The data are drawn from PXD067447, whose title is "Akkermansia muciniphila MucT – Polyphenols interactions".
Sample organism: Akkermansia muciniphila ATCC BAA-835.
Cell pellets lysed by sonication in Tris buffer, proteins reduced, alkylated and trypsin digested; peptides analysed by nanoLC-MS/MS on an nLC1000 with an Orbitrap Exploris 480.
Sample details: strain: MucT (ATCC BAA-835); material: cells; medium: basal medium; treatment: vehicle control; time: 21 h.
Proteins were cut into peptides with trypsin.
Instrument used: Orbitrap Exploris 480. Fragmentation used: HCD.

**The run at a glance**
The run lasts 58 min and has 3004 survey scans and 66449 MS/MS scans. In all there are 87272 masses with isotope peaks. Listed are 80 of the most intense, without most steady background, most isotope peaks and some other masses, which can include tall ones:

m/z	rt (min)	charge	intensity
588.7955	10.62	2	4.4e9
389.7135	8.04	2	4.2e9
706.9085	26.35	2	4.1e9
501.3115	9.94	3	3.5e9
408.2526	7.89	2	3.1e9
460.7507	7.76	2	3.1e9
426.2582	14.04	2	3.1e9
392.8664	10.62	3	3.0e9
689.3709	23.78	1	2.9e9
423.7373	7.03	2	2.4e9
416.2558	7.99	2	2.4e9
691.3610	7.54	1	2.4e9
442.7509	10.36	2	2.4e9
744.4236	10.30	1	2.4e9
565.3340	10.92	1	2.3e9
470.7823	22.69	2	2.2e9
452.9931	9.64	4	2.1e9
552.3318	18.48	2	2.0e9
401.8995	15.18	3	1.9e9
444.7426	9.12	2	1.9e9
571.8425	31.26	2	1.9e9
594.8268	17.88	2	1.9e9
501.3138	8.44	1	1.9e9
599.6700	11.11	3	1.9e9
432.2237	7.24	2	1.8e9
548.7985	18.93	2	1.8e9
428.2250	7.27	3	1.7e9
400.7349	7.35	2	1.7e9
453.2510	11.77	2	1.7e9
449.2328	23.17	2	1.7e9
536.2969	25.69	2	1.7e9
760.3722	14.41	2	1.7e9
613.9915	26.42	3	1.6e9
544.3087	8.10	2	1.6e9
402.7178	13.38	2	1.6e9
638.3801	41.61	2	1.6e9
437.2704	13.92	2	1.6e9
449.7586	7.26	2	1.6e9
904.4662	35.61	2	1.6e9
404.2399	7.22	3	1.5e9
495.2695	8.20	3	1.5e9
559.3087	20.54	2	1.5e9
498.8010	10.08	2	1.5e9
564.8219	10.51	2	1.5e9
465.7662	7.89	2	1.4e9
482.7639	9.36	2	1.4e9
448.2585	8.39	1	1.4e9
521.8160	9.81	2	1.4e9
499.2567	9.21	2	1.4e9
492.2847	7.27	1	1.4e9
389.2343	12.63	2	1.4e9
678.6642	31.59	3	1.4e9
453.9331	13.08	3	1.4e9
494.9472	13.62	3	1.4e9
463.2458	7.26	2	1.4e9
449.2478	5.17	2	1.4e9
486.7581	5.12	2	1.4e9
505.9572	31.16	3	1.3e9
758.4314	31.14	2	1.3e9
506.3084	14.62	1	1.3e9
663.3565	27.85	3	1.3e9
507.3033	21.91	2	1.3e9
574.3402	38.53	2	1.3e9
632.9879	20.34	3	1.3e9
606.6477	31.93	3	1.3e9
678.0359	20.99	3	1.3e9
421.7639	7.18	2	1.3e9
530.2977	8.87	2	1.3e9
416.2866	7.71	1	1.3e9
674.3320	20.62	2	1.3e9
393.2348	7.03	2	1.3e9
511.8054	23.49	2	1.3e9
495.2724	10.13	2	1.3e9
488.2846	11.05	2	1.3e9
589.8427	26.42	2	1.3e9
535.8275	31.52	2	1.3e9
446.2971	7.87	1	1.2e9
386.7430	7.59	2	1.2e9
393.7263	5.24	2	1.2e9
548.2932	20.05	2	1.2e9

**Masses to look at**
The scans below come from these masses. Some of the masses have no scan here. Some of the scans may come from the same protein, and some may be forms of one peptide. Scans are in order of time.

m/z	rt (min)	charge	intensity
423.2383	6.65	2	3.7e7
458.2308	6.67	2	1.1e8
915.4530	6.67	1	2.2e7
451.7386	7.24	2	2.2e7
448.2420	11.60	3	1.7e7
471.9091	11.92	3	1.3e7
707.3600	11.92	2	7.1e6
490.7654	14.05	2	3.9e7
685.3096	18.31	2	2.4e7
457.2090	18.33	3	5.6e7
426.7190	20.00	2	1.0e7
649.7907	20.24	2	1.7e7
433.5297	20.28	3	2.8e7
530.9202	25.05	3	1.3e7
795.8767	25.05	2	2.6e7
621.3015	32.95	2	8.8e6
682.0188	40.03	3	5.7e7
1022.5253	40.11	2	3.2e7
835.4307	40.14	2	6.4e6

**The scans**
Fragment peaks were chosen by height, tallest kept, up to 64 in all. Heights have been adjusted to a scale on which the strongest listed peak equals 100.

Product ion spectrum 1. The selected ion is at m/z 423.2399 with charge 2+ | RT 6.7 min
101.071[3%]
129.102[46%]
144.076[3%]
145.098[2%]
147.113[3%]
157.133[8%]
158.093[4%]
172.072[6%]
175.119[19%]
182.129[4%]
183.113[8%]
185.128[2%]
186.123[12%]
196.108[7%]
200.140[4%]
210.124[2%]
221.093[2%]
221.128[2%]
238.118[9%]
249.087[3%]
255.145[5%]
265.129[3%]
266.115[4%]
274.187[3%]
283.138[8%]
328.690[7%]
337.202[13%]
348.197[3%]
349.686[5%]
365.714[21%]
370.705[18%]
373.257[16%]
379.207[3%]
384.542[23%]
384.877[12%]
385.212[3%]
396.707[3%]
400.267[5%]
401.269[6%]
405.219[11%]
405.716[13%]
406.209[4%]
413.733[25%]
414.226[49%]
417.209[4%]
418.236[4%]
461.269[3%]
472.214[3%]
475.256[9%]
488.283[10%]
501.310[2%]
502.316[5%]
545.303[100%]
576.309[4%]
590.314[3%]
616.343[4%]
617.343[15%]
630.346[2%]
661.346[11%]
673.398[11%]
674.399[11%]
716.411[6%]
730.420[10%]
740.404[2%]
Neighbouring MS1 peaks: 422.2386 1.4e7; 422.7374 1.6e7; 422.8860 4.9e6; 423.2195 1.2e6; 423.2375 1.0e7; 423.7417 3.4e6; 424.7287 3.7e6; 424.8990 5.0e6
Putative IDs:
#1 NGKGDVVR via the M+1 peak (confident)
Source protein: alpha-L-fucosidase (Amuc_0392, B2UNB9)
Fragment annotation:
ion	m/z
y(5)	545.303
prec-NH3^2	414.226
prec-H2O^2	413.733
y(7)^2	365.714
y(1)	175.119
y(3)	373.257
y(6)^2	337.202
internal GK	186.123
y(6) isotope	674.399
y(6)	673.398
y(7)	730.420
y(4)	488.283
b(3)-NH3	283.138
y(6)-NH3^2	328.690
b(2)	172.072
y(1)-NH3	158.093
y(2)	274.187
a(2)	144.076
b(5)	472.214

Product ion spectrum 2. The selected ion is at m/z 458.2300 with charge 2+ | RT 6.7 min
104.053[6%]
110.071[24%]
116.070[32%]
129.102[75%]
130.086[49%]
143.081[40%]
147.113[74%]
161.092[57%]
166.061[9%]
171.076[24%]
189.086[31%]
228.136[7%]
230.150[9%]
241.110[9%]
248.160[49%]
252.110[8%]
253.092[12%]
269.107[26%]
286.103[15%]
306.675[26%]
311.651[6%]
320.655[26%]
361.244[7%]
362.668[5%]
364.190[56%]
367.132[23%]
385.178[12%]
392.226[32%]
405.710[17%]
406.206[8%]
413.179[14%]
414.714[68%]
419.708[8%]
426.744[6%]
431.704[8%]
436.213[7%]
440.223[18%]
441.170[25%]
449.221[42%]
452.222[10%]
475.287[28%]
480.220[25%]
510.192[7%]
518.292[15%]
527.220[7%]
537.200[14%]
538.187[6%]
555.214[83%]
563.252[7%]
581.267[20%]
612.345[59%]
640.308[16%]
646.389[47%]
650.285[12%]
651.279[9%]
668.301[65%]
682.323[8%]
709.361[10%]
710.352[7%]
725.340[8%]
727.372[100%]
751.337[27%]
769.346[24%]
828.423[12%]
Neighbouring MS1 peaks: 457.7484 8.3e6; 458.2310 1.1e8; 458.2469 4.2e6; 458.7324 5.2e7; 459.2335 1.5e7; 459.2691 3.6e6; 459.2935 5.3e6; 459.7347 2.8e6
Putative IDs:
#1 STDHNITK (confident)
Source protein: alpha-L-fucosidase (Amuc_0392, B2UNB9)
Fragment annotation:
ion	m/z
y(6)	727.372
b(5)	555.214
y(1)-H2O	129.102
y(1)	147.113
y(7)^2	414.714
b(6)	668.301
y(5)	612.345
a(2)	161.092
y(6)^2	364.190
y(2)	248.160
y(1)-NH3	130.086
prec-H2O^2	449.221
b(2)	189.086
y(4)	475.287
b(7)-H2O	751.337
b(5)-H2O^2	269.107
y(5)^2	306.675
internal DHNI	480.220
b(4)	441.170
b(2)-H2O	171.076
b(7)	769.346
immonium H	110.071
y(7)-H2O^2	405.710
a(6)	640.308
b(3)-H2O	286.103
b(5)-H2O	537.200
a(4)	413.179
internal DH	253.092
b(7)^2	385.178
b(6)-H2O	650.285
y(7)	828.423
y(6)-H2O	709.361
y(2)-H2O	230.150
internal HN	252.110
a(5)	527.220
y(3)	361.244
y(6)-NH3	710.352
internal NI	228.136
b(5)-NH3	538.187

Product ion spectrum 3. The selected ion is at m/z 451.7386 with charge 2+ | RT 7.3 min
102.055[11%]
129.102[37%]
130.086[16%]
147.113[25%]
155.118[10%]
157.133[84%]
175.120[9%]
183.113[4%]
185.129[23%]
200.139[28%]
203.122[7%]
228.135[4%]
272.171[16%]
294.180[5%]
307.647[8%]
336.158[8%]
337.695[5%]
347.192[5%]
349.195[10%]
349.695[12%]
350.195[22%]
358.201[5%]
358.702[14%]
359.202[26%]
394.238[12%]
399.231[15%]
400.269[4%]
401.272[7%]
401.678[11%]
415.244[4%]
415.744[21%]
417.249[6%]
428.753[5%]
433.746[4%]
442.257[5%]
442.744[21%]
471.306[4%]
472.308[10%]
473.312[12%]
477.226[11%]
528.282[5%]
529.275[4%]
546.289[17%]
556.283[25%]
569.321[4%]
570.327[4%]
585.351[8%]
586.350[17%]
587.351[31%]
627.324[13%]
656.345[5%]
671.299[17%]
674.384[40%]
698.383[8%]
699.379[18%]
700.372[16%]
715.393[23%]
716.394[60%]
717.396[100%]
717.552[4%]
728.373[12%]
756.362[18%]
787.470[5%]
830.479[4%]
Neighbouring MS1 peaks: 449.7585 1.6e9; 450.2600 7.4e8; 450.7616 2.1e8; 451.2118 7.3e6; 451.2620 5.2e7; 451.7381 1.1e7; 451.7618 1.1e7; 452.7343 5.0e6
Putative IDs:
#1 RNIGDAEK (leaning)
Source protein: alpha-L-fucosidase (Amuc_0392, B2UNB9), if the peptide is right
Fragment annotation:
ion	m/z
y(1)-H2O	129.102
y(1)	147.113
b(5)	556.283
b(7)	756.362
y(1)-NH3	130.086
b(6)	627.324
a(7)	728.373
immonium E	102.055
y(3)	347.192

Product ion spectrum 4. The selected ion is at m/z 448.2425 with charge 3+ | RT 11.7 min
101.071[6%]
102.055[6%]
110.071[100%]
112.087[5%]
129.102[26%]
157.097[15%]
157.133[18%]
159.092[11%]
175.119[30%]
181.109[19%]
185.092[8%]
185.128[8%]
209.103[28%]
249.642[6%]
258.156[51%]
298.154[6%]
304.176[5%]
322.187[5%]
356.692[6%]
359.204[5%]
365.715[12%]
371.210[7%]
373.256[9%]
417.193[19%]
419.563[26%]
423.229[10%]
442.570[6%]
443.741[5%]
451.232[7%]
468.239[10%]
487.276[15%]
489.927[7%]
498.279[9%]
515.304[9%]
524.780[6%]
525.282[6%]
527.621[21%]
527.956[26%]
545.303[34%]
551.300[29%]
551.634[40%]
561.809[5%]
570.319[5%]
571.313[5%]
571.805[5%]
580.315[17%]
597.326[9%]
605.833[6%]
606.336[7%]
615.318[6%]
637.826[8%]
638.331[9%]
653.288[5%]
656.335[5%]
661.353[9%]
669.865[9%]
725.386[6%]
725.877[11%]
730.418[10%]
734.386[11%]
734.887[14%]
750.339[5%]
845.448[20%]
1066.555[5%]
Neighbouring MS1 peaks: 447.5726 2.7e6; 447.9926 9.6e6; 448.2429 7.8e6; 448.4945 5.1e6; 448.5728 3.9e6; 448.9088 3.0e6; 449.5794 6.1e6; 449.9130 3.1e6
Putative IDs:
#1 SPWKNGKGDVVR (fairly confident)
Source protein: alpha-L-fucosidase (Amuc_0392, B2UNB9)
Fragment annotation:
ion	m/z
y(5)	545.303
y(1)	175.119
a(2)	157.097
y(7)^2	365.715
immonium W	159.092
y(7)	730.418
y(3)	373.256
b(2)	185.092
prec-NH3^3	442.570
b(5)-H2O^2	298.154
immonium R-NH3	112.087
y(10)-NH3^2	571.313

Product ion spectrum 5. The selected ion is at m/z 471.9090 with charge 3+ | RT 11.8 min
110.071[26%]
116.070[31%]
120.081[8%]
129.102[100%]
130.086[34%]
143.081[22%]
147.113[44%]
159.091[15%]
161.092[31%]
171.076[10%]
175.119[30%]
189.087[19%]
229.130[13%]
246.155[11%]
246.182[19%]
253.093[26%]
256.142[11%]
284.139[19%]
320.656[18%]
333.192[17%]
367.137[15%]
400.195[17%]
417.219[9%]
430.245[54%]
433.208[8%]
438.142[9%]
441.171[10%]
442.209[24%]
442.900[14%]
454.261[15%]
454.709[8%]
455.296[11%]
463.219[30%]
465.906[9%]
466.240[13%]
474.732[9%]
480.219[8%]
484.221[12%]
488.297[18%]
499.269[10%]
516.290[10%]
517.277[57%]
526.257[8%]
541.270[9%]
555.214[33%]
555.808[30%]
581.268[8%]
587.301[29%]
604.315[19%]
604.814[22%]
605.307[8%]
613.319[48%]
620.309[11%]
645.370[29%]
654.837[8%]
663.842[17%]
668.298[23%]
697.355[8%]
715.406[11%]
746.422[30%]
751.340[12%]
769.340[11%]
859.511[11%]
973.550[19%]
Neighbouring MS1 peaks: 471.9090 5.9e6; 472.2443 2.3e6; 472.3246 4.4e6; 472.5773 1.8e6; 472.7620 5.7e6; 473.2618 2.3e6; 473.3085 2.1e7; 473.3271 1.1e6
Against scan 2, this peptide measures about 498.26 Da heavier. Recurring here: scan 2's b(2), b(4), b(5), b(6), b(7) and y(1). Moved by the same mass, divided by the ion's charge: scan 2's y(2) to 746.422 (y(6) here), y(3) to 859.511 (y(7) here), y(4) to 973.550 (y(8) here), y(5)^2 to 555.808 (y(9)^2 here), y(6)^2 to 613.319 (y(10)^2 here).
Putative IDs:
#1 STDHNITKSPWK (confident)
Source protein: alpha-L-fucosidase (Amuc_0392, B2UNB9)
Fragment annotation:
ion	m/z
y(1)-H2O	129.102
y(4)	517.277
y(3)	430.245
y(10)^2	613.319
y(1)	147.113
y(1)-NH3	130.086
b(5)	555.214
a(2)	161.092
y(6)	746.422
y(9)^2	555.808
y(5)	645.370
internal DH	253.093
immonium H	110.071
b(6)	668.298
y(10)-NH3^2	604.814
y(8)	973.550
b(2)	189.087
y(10)-H2O^2	604.315
internal PW	284.139
y(2)	333.192
y(11)^2	663.842
immonium W	159.091
internal DHN	367.137
y(11)^3	442.900
prec-NH3^3	466.240
b(9)-NH3^2	484.221
b(7)-H2O	751.340
y(7)	859.511
internal PW-CO	256.142
b(7)	769.340
y(4)-H2O	499.269
b(2)-H2O	171.076
b(4)	441.171
b(10)^2	541.270
prec-H2O^3	465.906
y(11)-H2O^2	654.837
internal DHNI	480.219

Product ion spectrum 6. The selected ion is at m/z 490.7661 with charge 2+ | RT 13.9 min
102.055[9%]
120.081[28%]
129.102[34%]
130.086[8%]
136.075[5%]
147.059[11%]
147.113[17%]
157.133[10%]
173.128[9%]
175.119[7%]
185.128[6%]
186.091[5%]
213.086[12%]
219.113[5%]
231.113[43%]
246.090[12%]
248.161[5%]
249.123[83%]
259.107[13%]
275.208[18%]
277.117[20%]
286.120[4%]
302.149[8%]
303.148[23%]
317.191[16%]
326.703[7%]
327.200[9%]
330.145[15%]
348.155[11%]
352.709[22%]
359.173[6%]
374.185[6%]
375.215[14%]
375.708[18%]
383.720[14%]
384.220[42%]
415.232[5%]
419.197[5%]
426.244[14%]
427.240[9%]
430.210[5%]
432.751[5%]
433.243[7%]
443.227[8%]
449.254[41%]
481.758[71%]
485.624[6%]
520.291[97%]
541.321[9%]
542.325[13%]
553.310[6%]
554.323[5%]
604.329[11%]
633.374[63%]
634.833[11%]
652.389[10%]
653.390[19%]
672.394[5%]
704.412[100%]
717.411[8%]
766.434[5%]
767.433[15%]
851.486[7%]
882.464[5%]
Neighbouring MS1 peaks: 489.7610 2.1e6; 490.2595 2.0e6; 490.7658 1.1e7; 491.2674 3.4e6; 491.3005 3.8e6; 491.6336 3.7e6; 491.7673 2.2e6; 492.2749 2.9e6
Putative IDs:
#1 EFALAC[Propionamide]KK (fairly confident)
Source protein: alpha-L-fucosidase (Amuc_0392, B2UNB9)
Fragment annotation:
ion	m/z
y(6)	704.412
y(4)	520.291
a(2)	249.123
prec-H2O^2	481.758
y(5)	633.374
y(3)	449.254
y(1)-H2O	129.102
immonium F	120.081
internal C[Propionamide]K	303.148
y(6)^2	352.709
b(2)	277.117
y(2)	275.208
y(1)	147.113
y(5)^2	317.191
b(3)-H2O	330.145
y(7)^2	426.244
b(2)-H2O	259.107
internal AC[Propionamide]	246.090
b(3)	348.155
internal AL-CO	157.133
a(1)	102.055
y(1)-NH3	130.086
b(4)-H2O	443.227
y(7)	851.486
internal AL	185.128
internal LAC[Propionamide]	359.173
internal AC[Propionamide]K	374.185
internal FA	219.113
internal ALAC[Propionamide]	430.210

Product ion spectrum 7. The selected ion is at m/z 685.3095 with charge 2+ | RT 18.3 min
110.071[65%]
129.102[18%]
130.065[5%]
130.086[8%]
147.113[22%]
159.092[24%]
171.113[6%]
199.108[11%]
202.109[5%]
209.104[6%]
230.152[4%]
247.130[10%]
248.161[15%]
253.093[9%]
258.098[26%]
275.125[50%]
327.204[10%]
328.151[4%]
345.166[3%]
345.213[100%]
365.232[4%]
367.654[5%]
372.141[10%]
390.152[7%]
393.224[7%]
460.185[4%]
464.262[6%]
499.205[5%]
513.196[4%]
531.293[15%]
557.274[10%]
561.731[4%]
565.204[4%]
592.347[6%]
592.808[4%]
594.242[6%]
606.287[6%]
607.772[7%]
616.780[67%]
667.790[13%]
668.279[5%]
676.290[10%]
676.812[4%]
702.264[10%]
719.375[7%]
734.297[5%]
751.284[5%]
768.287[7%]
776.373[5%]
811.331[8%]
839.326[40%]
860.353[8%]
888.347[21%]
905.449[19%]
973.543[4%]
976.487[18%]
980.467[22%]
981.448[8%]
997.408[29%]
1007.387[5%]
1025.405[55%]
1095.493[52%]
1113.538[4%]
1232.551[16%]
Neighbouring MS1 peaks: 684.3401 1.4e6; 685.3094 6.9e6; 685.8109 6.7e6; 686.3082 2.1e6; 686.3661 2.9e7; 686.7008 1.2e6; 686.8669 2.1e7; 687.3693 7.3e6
Putative IDs:
#1 HHDGFC[Propionamide]AWPTK (fairly confident)
Source protein: alpha-L-fucosidase (Amuc_0392, B2UNB9)
Fragment annotation:
ion	m/z
y(3)	345.213
y(10)^2	616.780
immonium H	110.071
b(8)	1025.405
y(9)	1095.493
b(2)	275.125
b(7)	839.326
a(8)	997.408
immonium W	159.092
y(1)	147.113
y(8)	980.467
y(1)-H2O	129.102
y(10)	1232.551
y(2)	248.161
y(4)	531.293
internal PT	199.108
b(3)-H2O	372.141
a(2)	247.130
y(3)-H2O	327.204
internal HD	253.093
y(1)-NH3	130.086
a(7)	811.331
y(10)-H2O^2	607.772
b(6)	768.287
b(3)	390.152
b(5)	594.242
internal PT-CO	171.113
b(8)-H2O	1007.387
y(6)	776.373
b(9)^2	561.731
y(2)-H2O	230.152

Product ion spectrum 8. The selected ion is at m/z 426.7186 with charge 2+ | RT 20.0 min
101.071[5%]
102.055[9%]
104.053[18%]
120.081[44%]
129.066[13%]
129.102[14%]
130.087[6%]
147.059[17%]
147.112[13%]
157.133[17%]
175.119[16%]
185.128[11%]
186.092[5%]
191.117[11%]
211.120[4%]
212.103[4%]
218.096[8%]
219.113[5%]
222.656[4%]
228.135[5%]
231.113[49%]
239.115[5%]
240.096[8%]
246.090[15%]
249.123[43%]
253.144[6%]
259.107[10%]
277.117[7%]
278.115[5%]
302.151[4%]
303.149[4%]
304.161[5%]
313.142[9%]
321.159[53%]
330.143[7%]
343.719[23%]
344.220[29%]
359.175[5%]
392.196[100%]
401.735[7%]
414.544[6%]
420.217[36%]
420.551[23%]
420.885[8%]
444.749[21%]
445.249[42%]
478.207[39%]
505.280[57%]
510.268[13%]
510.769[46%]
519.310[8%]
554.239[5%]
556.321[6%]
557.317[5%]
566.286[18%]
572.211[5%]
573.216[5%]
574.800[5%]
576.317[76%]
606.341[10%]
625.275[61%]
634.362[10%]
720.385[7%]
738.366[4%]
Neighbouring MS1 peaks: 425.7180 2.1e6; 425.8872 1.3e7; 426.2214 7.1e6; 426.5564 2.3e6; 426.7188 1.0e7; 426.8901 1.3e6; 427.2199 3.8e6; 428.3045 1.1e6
Against scan 6, the neutral mass is about 128.10 Da lighter. Shared peaks include scan 6's b(2) and y(1). Shifted by that mass, divided by the ion's charge: scan 6's y(3) to 321.159 (y(2) here), y(4) to 392.196 (y(3) here), y(5) to 505.280 (y(4) here), y(5)^2 to 253.144 (y(4)^2 here), y(6) to 576.317 (y(5) here).
Putative IDs:
#1 EFALAC[Propionamide]K (fairly confident)
Source protein: alpha-L-fucosidase (Amuc_0392, B2UNB9)
Fragment annotation:
ion	m/z
y(3)	392.196
y(5)	576.317
y(4)	505.280
y(2)	321.159
immonium F	120.081
a(2)	249.123
y(1)-H2O	129.102
y(1)	147.112
b(2)-H2O	259.107
a(1)	102.055
b(3)-H2O	330.143
b(2)	277.117
y(4)^2	253.144
y(1)-NH3	130.087
internal LAC[Propionamide]	359.175
y(2)-H2O	303.149

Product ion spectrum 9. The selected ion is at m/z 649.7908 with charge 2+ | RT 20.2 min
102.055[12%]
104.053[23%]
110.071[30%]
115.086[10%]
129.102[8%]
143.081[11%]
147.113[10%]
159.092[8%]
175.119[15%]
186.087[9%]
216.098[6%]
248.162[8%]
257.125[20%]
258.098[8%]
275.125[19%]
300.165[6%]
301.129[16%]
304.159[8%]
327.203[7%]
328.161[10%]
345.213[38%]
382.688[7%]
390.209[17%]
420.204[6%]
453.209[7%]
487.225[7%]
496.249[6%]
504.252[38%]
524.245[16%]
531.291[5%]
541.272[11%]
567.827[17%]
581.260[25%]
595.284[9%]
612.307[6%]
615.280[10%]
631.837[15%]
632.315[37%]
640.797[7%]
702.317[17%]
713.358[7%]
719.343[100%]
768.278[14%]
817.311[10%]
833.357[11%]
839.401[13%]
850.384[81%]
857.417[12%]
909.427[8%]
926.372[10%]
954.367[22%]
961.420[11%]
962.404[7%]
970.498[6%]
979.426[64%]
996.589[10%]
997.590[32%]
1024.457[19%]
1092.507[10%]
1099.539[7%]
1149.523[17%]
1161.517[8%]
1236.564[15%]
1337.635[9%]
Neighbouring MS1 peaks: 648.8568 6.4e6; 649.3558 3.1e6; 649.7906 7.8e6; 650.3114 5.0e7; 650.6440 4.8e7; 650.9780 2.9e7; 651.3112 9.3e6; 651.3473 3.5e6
Compared with scan 7, the neutral mass is about 71.04 Da lighter. Recurring here: scan 7's b(2), y(1), y(2), y(3) and y(4). Moved by the same mass, divided by the ion's charge: that scan's b(8) to 954.367, y(8) to 909.427, y(9) to 1024.457, y(10) to 1161.517, y(10)^2 to 581.260.
Putative IDs:
#1 HHDGFCAWPTK (confident)
Source protein: alpha-L-fucosidase (Amuc_0392, B2UNB9)
Fragment annotation:
ion	m/z
y(3)	345.213
immonium H	110.071
y(10)^2	581.260
b(8)	954.367
b(2)	275.125
y(9)	1024.457
a(8)	926.372
y(1)	147.113
y(2)	248.162
y(8)	909.427
immonium W	159.092
y(1)-H2O	129.102
y(10)	1161.517
y(3)-H2O	327.203
y(4)	531.291
Probably mixed in: AANAGGVATSGLEMSQNSQR [z=3] - b(2) 143.081, y(1) 175.119, b(3) 257.125, b(4) 328.161, y(3) 390.209, y(4) 504.252, b(7) 541.272, b(8) 612.307, y(5) 632.315, b(9) 713.358, y(6) 719.343, y(7) 850.384, b(12) 970.498, y(8) 979.426, y(9) 1092.507, b(13) 1099.539, y(10) 1149.523, y(11) 1236.564

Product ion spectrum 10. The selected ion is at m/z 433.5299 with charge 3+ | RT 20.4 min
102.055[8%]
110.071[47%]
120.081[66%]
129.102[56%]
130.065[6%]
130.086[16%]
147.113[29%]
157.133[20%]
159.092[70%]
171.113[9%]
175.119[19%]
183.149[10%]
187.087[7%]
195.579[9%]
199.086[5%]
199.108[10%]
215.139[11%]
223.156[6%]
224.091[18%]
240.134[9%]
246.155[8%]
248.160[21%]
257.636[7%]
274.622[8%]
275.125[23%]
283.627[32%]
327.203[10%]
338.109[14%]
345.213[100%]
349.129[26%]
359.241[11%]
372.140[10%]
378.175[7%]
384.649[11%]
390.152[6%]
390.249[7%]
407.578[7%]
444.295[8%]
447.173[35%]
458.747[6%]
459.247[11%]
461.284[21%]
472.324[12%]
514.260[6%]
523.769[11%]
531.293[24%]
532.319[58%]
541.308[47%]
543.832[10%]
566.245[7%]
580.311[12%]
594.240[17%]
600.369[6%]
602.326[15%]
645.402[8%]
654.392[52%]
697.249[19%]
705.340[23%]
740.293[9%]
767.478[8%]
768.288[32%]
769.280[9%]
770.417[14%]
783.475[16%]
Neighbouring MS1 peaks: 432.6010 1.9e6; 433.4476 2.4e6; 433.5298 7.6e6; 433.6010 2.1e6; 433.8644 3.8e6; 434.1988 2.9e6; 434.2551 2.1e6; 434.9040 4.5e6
The same neutral mass as scan 9, in a different charge state and at about the same time. Shared peaks include scan 9's b(2), y(1), y(2), y(3) and y(4).
Putative IDs:
#1 HHDGFCAWPTK (confident)
Source protein: alpha-L-fucosidase (Amuc_0392, B2UNB9)
Fragment annotation:
ion	m/z
y(3)	345.213
immonium W	159.092
immonium F	120.081
y(1)-H2O	129.102
immonium H	110.071
b(4)	447.173
b(7)	768.288
y(1)	147.113
b(6)^2	349.129
y(4)	531.293
y(6)	705.340
b(2)	275.125
y(2)	248.160
b(6)	697.249
b(4)^2	224.091
b(5)	594.240
y(1)-NH3	130.086
y(5)	602.326
b(7)^2	384.649
internal PT	199.108
b(3)-H2O	372.140
y(3)-H2O	327.203
a(7)	740.293
b(3)^2	195.579
internal PT-CO	171.113
y(4)-NH3^2	257.636
a(5)	566.245
y(4)-NH3	514.260
b(3)	390.152

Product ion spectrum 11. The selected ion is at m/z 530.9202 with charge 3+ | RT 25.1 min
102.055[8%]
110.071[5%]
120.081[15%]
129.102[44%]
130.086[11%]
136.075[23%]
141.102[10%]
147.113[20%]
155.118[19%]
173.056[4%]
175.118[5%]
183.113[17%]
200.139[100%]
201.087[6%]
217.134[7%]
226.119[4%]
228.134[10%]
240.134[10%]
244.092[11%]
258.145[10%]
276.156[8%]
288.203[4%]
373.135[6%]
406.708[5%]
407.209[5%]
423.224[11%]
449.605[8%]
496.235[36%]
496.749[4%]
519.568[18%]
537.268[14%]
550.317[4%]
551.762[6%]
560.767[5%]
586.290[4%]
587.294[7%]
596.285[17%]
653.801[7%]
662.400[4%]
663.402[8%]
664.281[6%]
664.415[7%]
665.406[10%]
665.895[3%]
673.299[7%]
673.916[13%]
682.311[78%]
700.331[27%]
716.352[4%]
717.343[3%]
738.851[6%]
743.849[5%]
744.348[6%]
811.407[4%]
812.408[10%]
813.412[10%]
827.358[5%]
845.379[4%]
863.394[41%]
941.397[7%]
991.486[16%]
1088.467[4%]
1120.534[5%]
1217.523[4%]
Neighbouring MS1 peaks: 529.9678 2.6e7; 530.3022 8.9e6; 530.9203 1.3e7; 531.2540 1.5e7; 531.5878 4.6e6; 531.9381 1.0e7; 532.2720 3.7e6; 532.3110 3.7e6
Putative IDs:
#1 NIGDAEKYYNFEK (confident)
Source protein: alpha-L-fucosidase (Amuc_0392, B2UNB9)
Fragment annotation:
ion	m/z
a(2)	200.139
y(11)^2	682.311
y(1)-H2O	129.102
y(6)	863.394
y(5)	700.331
immonium Y	136.075
y(1)	147.113
y(9)^2	596.285
y(7)	991.486
immonium F	120.081
y(4)	537.268
y(1)-NH3	130.086
internal GDA	244.092
y(3)	423.224
b(2)	228.134
y(2)-H2O	258.145
immonium E	102.055
y(2)	276.156
y(10)^2	653.801
y(11)-H2O^2	673.299
y(8)-H2O^2	551.762
y(12)^2	738.851
internal GDAE	373.135
internal AE	201.087
y(8)^2	560.767
y(8)	1120.534
y(6)-H2O	845.379
internal GD	173.056

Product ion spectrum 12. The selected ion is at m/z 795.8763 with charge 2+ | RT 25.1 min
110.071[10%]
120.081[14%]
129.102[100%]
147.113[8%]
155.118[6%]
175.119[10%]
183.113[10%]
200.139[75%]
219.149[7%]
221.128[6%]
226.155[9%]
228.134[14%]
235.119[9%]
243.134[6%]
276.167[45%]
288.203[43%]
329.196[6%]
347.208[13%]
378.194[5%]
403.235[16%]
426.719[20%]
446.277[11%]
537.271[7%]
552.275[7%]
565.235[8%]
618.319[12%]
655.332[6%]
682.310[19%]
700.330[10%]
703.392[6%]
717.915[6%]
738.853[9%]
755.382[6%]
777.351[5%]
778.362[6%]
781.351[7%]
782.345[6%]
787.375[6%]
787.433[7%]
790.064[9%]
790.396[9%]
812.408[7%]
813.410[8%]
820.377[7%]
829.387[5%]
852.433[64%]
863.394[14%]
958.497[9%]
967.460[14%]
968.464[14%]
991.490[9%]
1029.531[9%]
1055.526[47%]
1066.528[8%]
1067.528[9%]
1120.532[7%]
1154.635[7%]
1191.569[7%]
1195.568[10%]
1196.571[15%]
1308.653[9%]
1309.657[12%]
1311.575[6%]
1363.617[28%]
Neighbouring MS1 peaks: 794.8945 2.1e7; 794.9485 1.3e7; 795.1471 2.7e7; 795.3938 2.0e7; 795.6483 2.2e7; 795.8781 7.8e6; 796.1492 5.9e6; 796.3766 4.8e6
The same neutral mass as scan 11, in a different charge state and at about the same time. The peaks in common include scan 11's y(1), y(4), y(5), y(6), y(7), y(8), y(11)^2 and y(12)^2.
Putative IDs:
#1 NIGDAEKYYNFEK (confident)
Source protein: alpha-L-fucosidase (Amuc_0392, B2UNB9)
Fragment annotation:
ion	m/z
y(1)-H2O	129.102
a(2)	200.139
y(11)	1363.617
y(11)^2	682.310
b(2)	228.134
y(6)	863.394
immonium F	120.081
y(5)	700.330
y(12)^2	738.853
y(7)	991.490
y(1)	147.113
y(9)	1191.569
y(4)	537.271
y(8)	1120.532
Probably mixed in: AKFVPKGGPDGGDGGDGGSVILEVDPHTNDLR [z=4] - y(1) 175.119, y(2) 288.203, b(3) 347.208, b(4) 446.277, y(5) 618.319, y(6) 755.382, y(7) 852.433, y(8) 967.460, y(9) 1066.528, y(10) 1195.568, y(11) 1308.653

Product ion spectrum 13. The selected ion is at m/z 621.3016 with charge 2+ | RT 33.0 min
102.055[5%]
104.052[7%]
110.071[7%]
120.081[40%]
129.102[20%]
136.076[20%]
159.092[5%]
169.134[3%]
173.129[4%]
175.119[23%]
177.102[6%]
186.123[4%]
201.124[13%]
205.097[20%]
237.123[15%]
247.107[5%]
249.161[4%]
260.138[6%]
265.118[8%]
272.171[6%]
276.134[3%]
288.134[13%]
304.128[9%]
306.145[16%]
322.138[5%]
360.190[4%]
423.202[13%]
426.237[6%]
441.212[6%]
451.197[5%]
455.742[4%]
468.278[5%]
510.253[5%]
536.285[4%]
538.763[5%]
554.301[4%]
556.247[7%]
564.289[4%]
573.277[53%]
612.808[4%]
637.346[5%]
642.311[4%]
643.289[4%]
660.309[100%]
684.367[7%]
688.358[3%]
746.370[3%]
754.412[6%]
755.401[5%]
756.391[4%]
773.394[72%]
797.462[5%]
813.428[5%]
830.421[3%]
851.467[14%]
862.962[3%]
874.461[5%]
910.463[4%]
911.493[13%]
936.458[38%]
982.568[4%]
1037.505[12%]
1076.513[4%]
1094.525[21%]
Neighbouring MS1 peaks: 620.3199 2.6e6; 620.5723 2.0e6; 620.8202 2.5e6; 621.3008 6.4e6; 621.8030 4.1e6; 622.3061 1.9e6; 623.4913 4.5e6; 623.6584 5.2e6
Putative IDs:
#1 FGTYLSPWDR (confident)
Source protein: alpha-L-fucosidase (Amuc_0392, B2UNB9)
Fragment annotation:
ion	m/z
y(5)	660.309
y(6)	773.394
y(4)	573.277
immonium F	120.081
y(7)	936.458
y(1)	175.119
y(9)	1094.525
b(2)	205.097
immonium Y	136.076
b(3)	306.145
internal TY-CO	237.123
internal LS	201.124
b(3)-H2O	288.134
y(8)	1037.505
internal GTY-H2O	304.128
internal TY	265.118
y(4)-NH3	556.247
a(2)	177.102
y(8)-H2O^2	510.253
internal TY-H2O	247.107
b(4)-H2O	451.197
y(9)-H2O^2	538.763
immonium W	159.092
internal GTY	322.138
internal LS-CO	173.129
y(5)-NH3	643.289
y(9)-H2O	1076.513
Probably mixed in: ELREVGINVPPVTFYK [z=3] - b(6) 684.367, y(6) 754.412, y(7) 851.467, b(8) 911.493

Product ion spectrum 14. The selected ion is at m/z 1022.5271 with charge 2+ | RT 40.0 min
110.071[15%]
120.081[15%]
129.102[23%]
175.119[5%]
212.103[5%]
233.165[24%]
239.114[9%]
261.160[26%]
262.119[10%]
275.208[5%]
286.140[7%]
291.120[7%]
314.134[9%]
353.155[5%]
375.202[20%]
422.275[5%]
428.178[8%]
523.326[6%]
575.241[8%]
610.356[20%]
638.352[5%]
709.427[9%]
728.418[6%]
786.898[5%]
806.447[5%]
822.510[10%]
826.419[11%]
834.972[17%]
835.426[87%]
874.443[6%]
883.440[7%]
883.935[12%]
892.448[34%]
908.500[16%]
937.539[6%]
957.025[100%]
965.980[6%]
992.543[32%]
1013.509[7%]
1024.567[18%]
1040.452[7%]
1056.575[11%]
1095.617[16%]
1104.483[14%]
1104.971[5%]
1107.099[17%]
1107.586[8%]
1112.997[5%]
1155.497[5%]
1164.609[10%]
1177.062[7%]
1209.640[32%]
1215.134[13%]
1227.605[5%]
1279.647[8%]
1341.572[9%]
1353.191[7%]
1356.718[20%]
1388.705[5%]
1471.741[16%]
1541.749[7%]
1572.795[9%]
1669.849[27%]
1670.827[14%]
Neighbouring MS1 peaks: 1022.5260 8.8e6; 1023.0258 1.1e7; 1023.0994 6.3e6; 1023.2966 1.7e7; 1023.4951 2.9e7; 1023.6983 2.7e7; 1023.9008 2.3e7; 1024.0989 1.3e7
Putative IDs:
#1 IFNPTDFNASDIVSTFKK (confident)
Source protein: alpha-L-fucosidase (Amuc_0392, B2UNB9)
Fragment annotation:
ion	m/z
y(15)^2	835.426
y(16)^2	892.448
y(11)	1209.640
y(15)	1669.849
b(2)	261.160
a(2)	233.165
y(1)-H2O	129.102
y(5)	610.356
b(3)	375.202
y(12)	1356.718
y(9)	1024.567
y(13)	1471.741
immonium F	120.081
y(16)-NH3^2	883.935
y(15)-H2O^2	826.419
y(7)	822.510
internal FN	262.119
y(6)	709.427
internal PTD	314.134
y(14)	1572.795
internal NPTD	428.178
prec-H2O^2	1013.509
y(16)-H2O^2	883.440
y(17)^2	965.980
y(8)	937.539
y(4)	523.326
internal NP	212.103
y(14)^2	786.898
y(2)	275.208
y(3)	422.275

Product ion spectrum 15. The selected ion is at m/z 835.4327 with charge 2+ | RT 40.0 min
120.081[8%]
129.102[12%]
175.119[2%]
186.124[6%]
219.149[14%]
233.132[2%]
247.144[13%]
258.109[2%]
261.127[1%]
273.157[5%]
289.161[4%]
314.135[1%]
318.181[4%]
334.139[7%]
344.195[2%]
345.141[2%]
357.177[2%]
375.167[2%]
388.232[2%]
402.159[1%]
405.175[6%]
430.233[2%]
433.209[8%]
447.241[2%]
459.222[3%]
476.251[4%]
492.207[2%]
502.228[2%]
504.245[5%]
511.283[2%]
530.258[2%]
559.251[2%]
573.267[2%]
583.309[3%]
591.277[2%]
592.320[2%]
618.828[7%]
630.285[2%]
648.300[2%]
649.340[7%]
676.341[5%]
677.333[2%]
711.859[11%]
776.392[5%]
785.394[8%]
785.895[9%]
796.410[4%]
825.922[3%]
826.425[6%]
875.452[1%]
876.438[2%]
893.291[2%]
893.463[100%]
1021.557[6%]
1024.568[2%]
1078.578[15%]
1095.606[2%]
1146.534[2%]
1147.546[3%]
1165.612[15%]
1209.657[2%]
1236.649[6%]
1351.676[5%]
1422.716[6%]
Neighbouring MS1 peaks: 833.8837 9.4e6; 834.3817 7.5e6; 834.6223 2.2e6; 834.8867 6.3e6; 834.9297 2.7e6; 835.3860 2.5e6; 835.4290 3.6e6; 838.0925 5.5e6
Putative IDs:
#1 PTDFNASDIVSTFKK (leaning)
Source protein: alpha-L-fucosidase (Amuc_0392, B2UNB9), if the peptide is right
Fragment annotation:
ion	m/z
y(10)-NH3	1078.578
y(1)-H2O	129.102
immonium F	120.081
prec-H2O^2	826.425
y(9)	1024.568
y(10)	1095.606
y(11)	1209.657
b(3)	314.135

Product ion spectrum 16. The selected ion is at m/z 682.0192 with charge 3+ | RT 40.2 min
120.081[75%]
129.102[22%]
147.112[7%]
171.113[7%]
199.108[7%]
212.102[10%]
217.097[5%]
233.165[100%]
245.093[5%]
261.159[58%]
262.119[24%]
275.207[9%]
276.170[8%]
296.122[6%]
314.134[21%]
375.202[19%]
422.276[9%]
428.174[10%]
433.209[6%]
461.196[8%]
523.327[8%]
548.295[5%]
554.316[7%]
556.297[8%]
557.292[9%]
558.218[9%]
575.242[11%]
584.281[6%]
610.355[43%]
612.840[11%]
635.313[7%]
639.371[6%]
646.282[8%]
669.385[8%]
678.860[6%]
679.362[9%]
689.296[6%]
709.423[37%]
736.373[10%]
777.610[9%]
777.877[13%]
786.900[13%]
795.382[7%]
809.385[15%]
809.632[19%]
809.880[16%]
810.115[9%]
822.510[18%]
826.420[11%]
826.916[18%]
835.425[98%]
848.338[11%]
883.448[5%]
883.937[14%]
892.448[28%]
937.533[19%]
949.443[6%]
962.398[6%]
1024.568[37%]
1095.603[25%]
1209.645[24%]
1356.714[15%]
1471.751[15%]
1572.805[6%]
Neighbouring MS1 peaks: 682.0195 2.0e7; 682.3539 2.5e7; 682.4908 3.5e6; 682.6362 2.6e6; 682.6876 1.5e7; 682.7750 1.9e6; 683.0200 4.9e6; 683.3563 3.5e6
Same neutral mass as scan 14, in a different charge state and at about the same time. Shared peaks include that scan's y(8), y(9), y(11), y(12), y(13), y(14)^2, y(15)^2 and y(16)^2.
Putative IDs:
#1 IFNPTDFNASDIVSTFKK (confident)
Source protein: alpha-L-fucosidase (Amuc_0392, B2UNB9)
Fragment annotation:
ion	m/z
a(2)	233.165
y(15)^2	835.425
immonium F	120.081
b(2)	261.159
y(5)	610.355
y(9)	1024.568
y(6)	709.423
y(16)^2	892.448
y(10)	1095.603
internal FN	262.119
y(11)	1209.645
y(1)-H2O	129.102
internal PTD	314.134
b(3)	375.202
y(8)	937.533
y(7)	822.510
y(15)-NH3^2	826.916
y(13)	1471.751
y(12)	1356.714
y(16)-NH3^2	883.937
y(14)^2	786.900
y(15)-H2O^2	826.420
internal PTDFN	575.242
y(13)^2	736.373
internal NPTD	428.174
internal NP	212.102
y(12)^2 isotope	679.362
y(2)	275.207
y(3)	422.276
y(4)	523.327
internal FK	276.170
internal PTDFNA	646.282
internal PT-CO	171.113
internal PT	199.108
y(1)	147.112
internal PTD-H2O	296.122
y(12)^2	678.860
b(8)	949.443
y(16)-H2O^2	883.448

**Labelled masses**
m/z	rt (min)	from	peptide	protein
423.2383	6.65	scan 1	NGKGDVVR via the M+1 peak	alpha-L-fucosidase (B2UNB9)
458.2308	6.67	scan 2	STDHNITK	alpha-L-fucosidase (B2UNB9)
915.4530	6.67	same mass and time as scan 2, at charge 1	STDHNITK	alpha-L-fucosidase (B2UNB9)
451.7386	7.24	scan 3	RNIGDAEK (uncertain)	alpha-L-fucosidase (B2UNB9), if the peptide is right
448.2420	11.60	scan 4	SPWKNGKGDVVR	alpha-L-fucosidase (B2UNB9)
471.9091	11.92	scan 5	STDHNITKSPWK	alpha-L-fucosidase (B2UNB9)
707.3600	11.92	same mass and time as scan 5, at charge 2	STDHNITKSPWK	alpha-L-fucosidase (B2UNB9)
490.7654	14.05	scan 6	EFALAC[Propionamide]KK	alpha-L-fucosidase (B2UNB9)
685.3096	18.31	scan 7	HHDGFC[Propionamide]AWPTK	alpha-L-fucosidase (B2UNB9)
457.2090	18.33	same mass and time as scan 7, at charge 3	HHDGFC[Propionamide]AWPTK	alpha-L-fucosidase (B2UNB9)
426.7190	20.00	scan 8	EFALAC[Propionamide]K	alpha-L-fucosidase (B2UNB9)
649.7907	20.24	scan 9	HHDGFCAWPTK	alpha-L-fucosidase (B2UNB9)
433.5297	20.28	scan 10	HHDGFCAWPTK	alpha-L-fucosidase (B2UNB9)
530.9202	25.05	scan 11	NIGDAEKYYNFEK	alpha-L-fucosidase (B2UNB9)
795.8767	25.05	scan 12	NIGDAEKYYNFEK	alpha-L-fucosidase (B2UNB9)
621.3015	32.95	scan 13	FGTYLSPWDR	alpha-L-fucosidase (B2UNB9)
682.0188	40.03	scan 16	IFNPTDFNASDIVSTFKK	alpha-L-fucosidase (B2UNB9)
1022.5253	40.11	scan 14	IFNPTDFNASDIVSTFKK	alpha-L-fucosidase (B2UNB9)
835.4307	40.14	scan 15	PTDFNASDIVSTFKK (uncertain)	alpha-L-fucosidase (B2UNB9), if the peptide is right

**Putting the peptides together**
- Scans 1, 2, 4, 5, 6, 7, 8, 9, 10, 11, 12, 13, 14 and 16: 10 peptides of alpha-L-fucosidase (Amuc_0392, B2UNB9). These scans cover residues 87-104, 116-154, 159-168 and 219-231 of its 709 residues. Scans 3 and 15 may belong here too.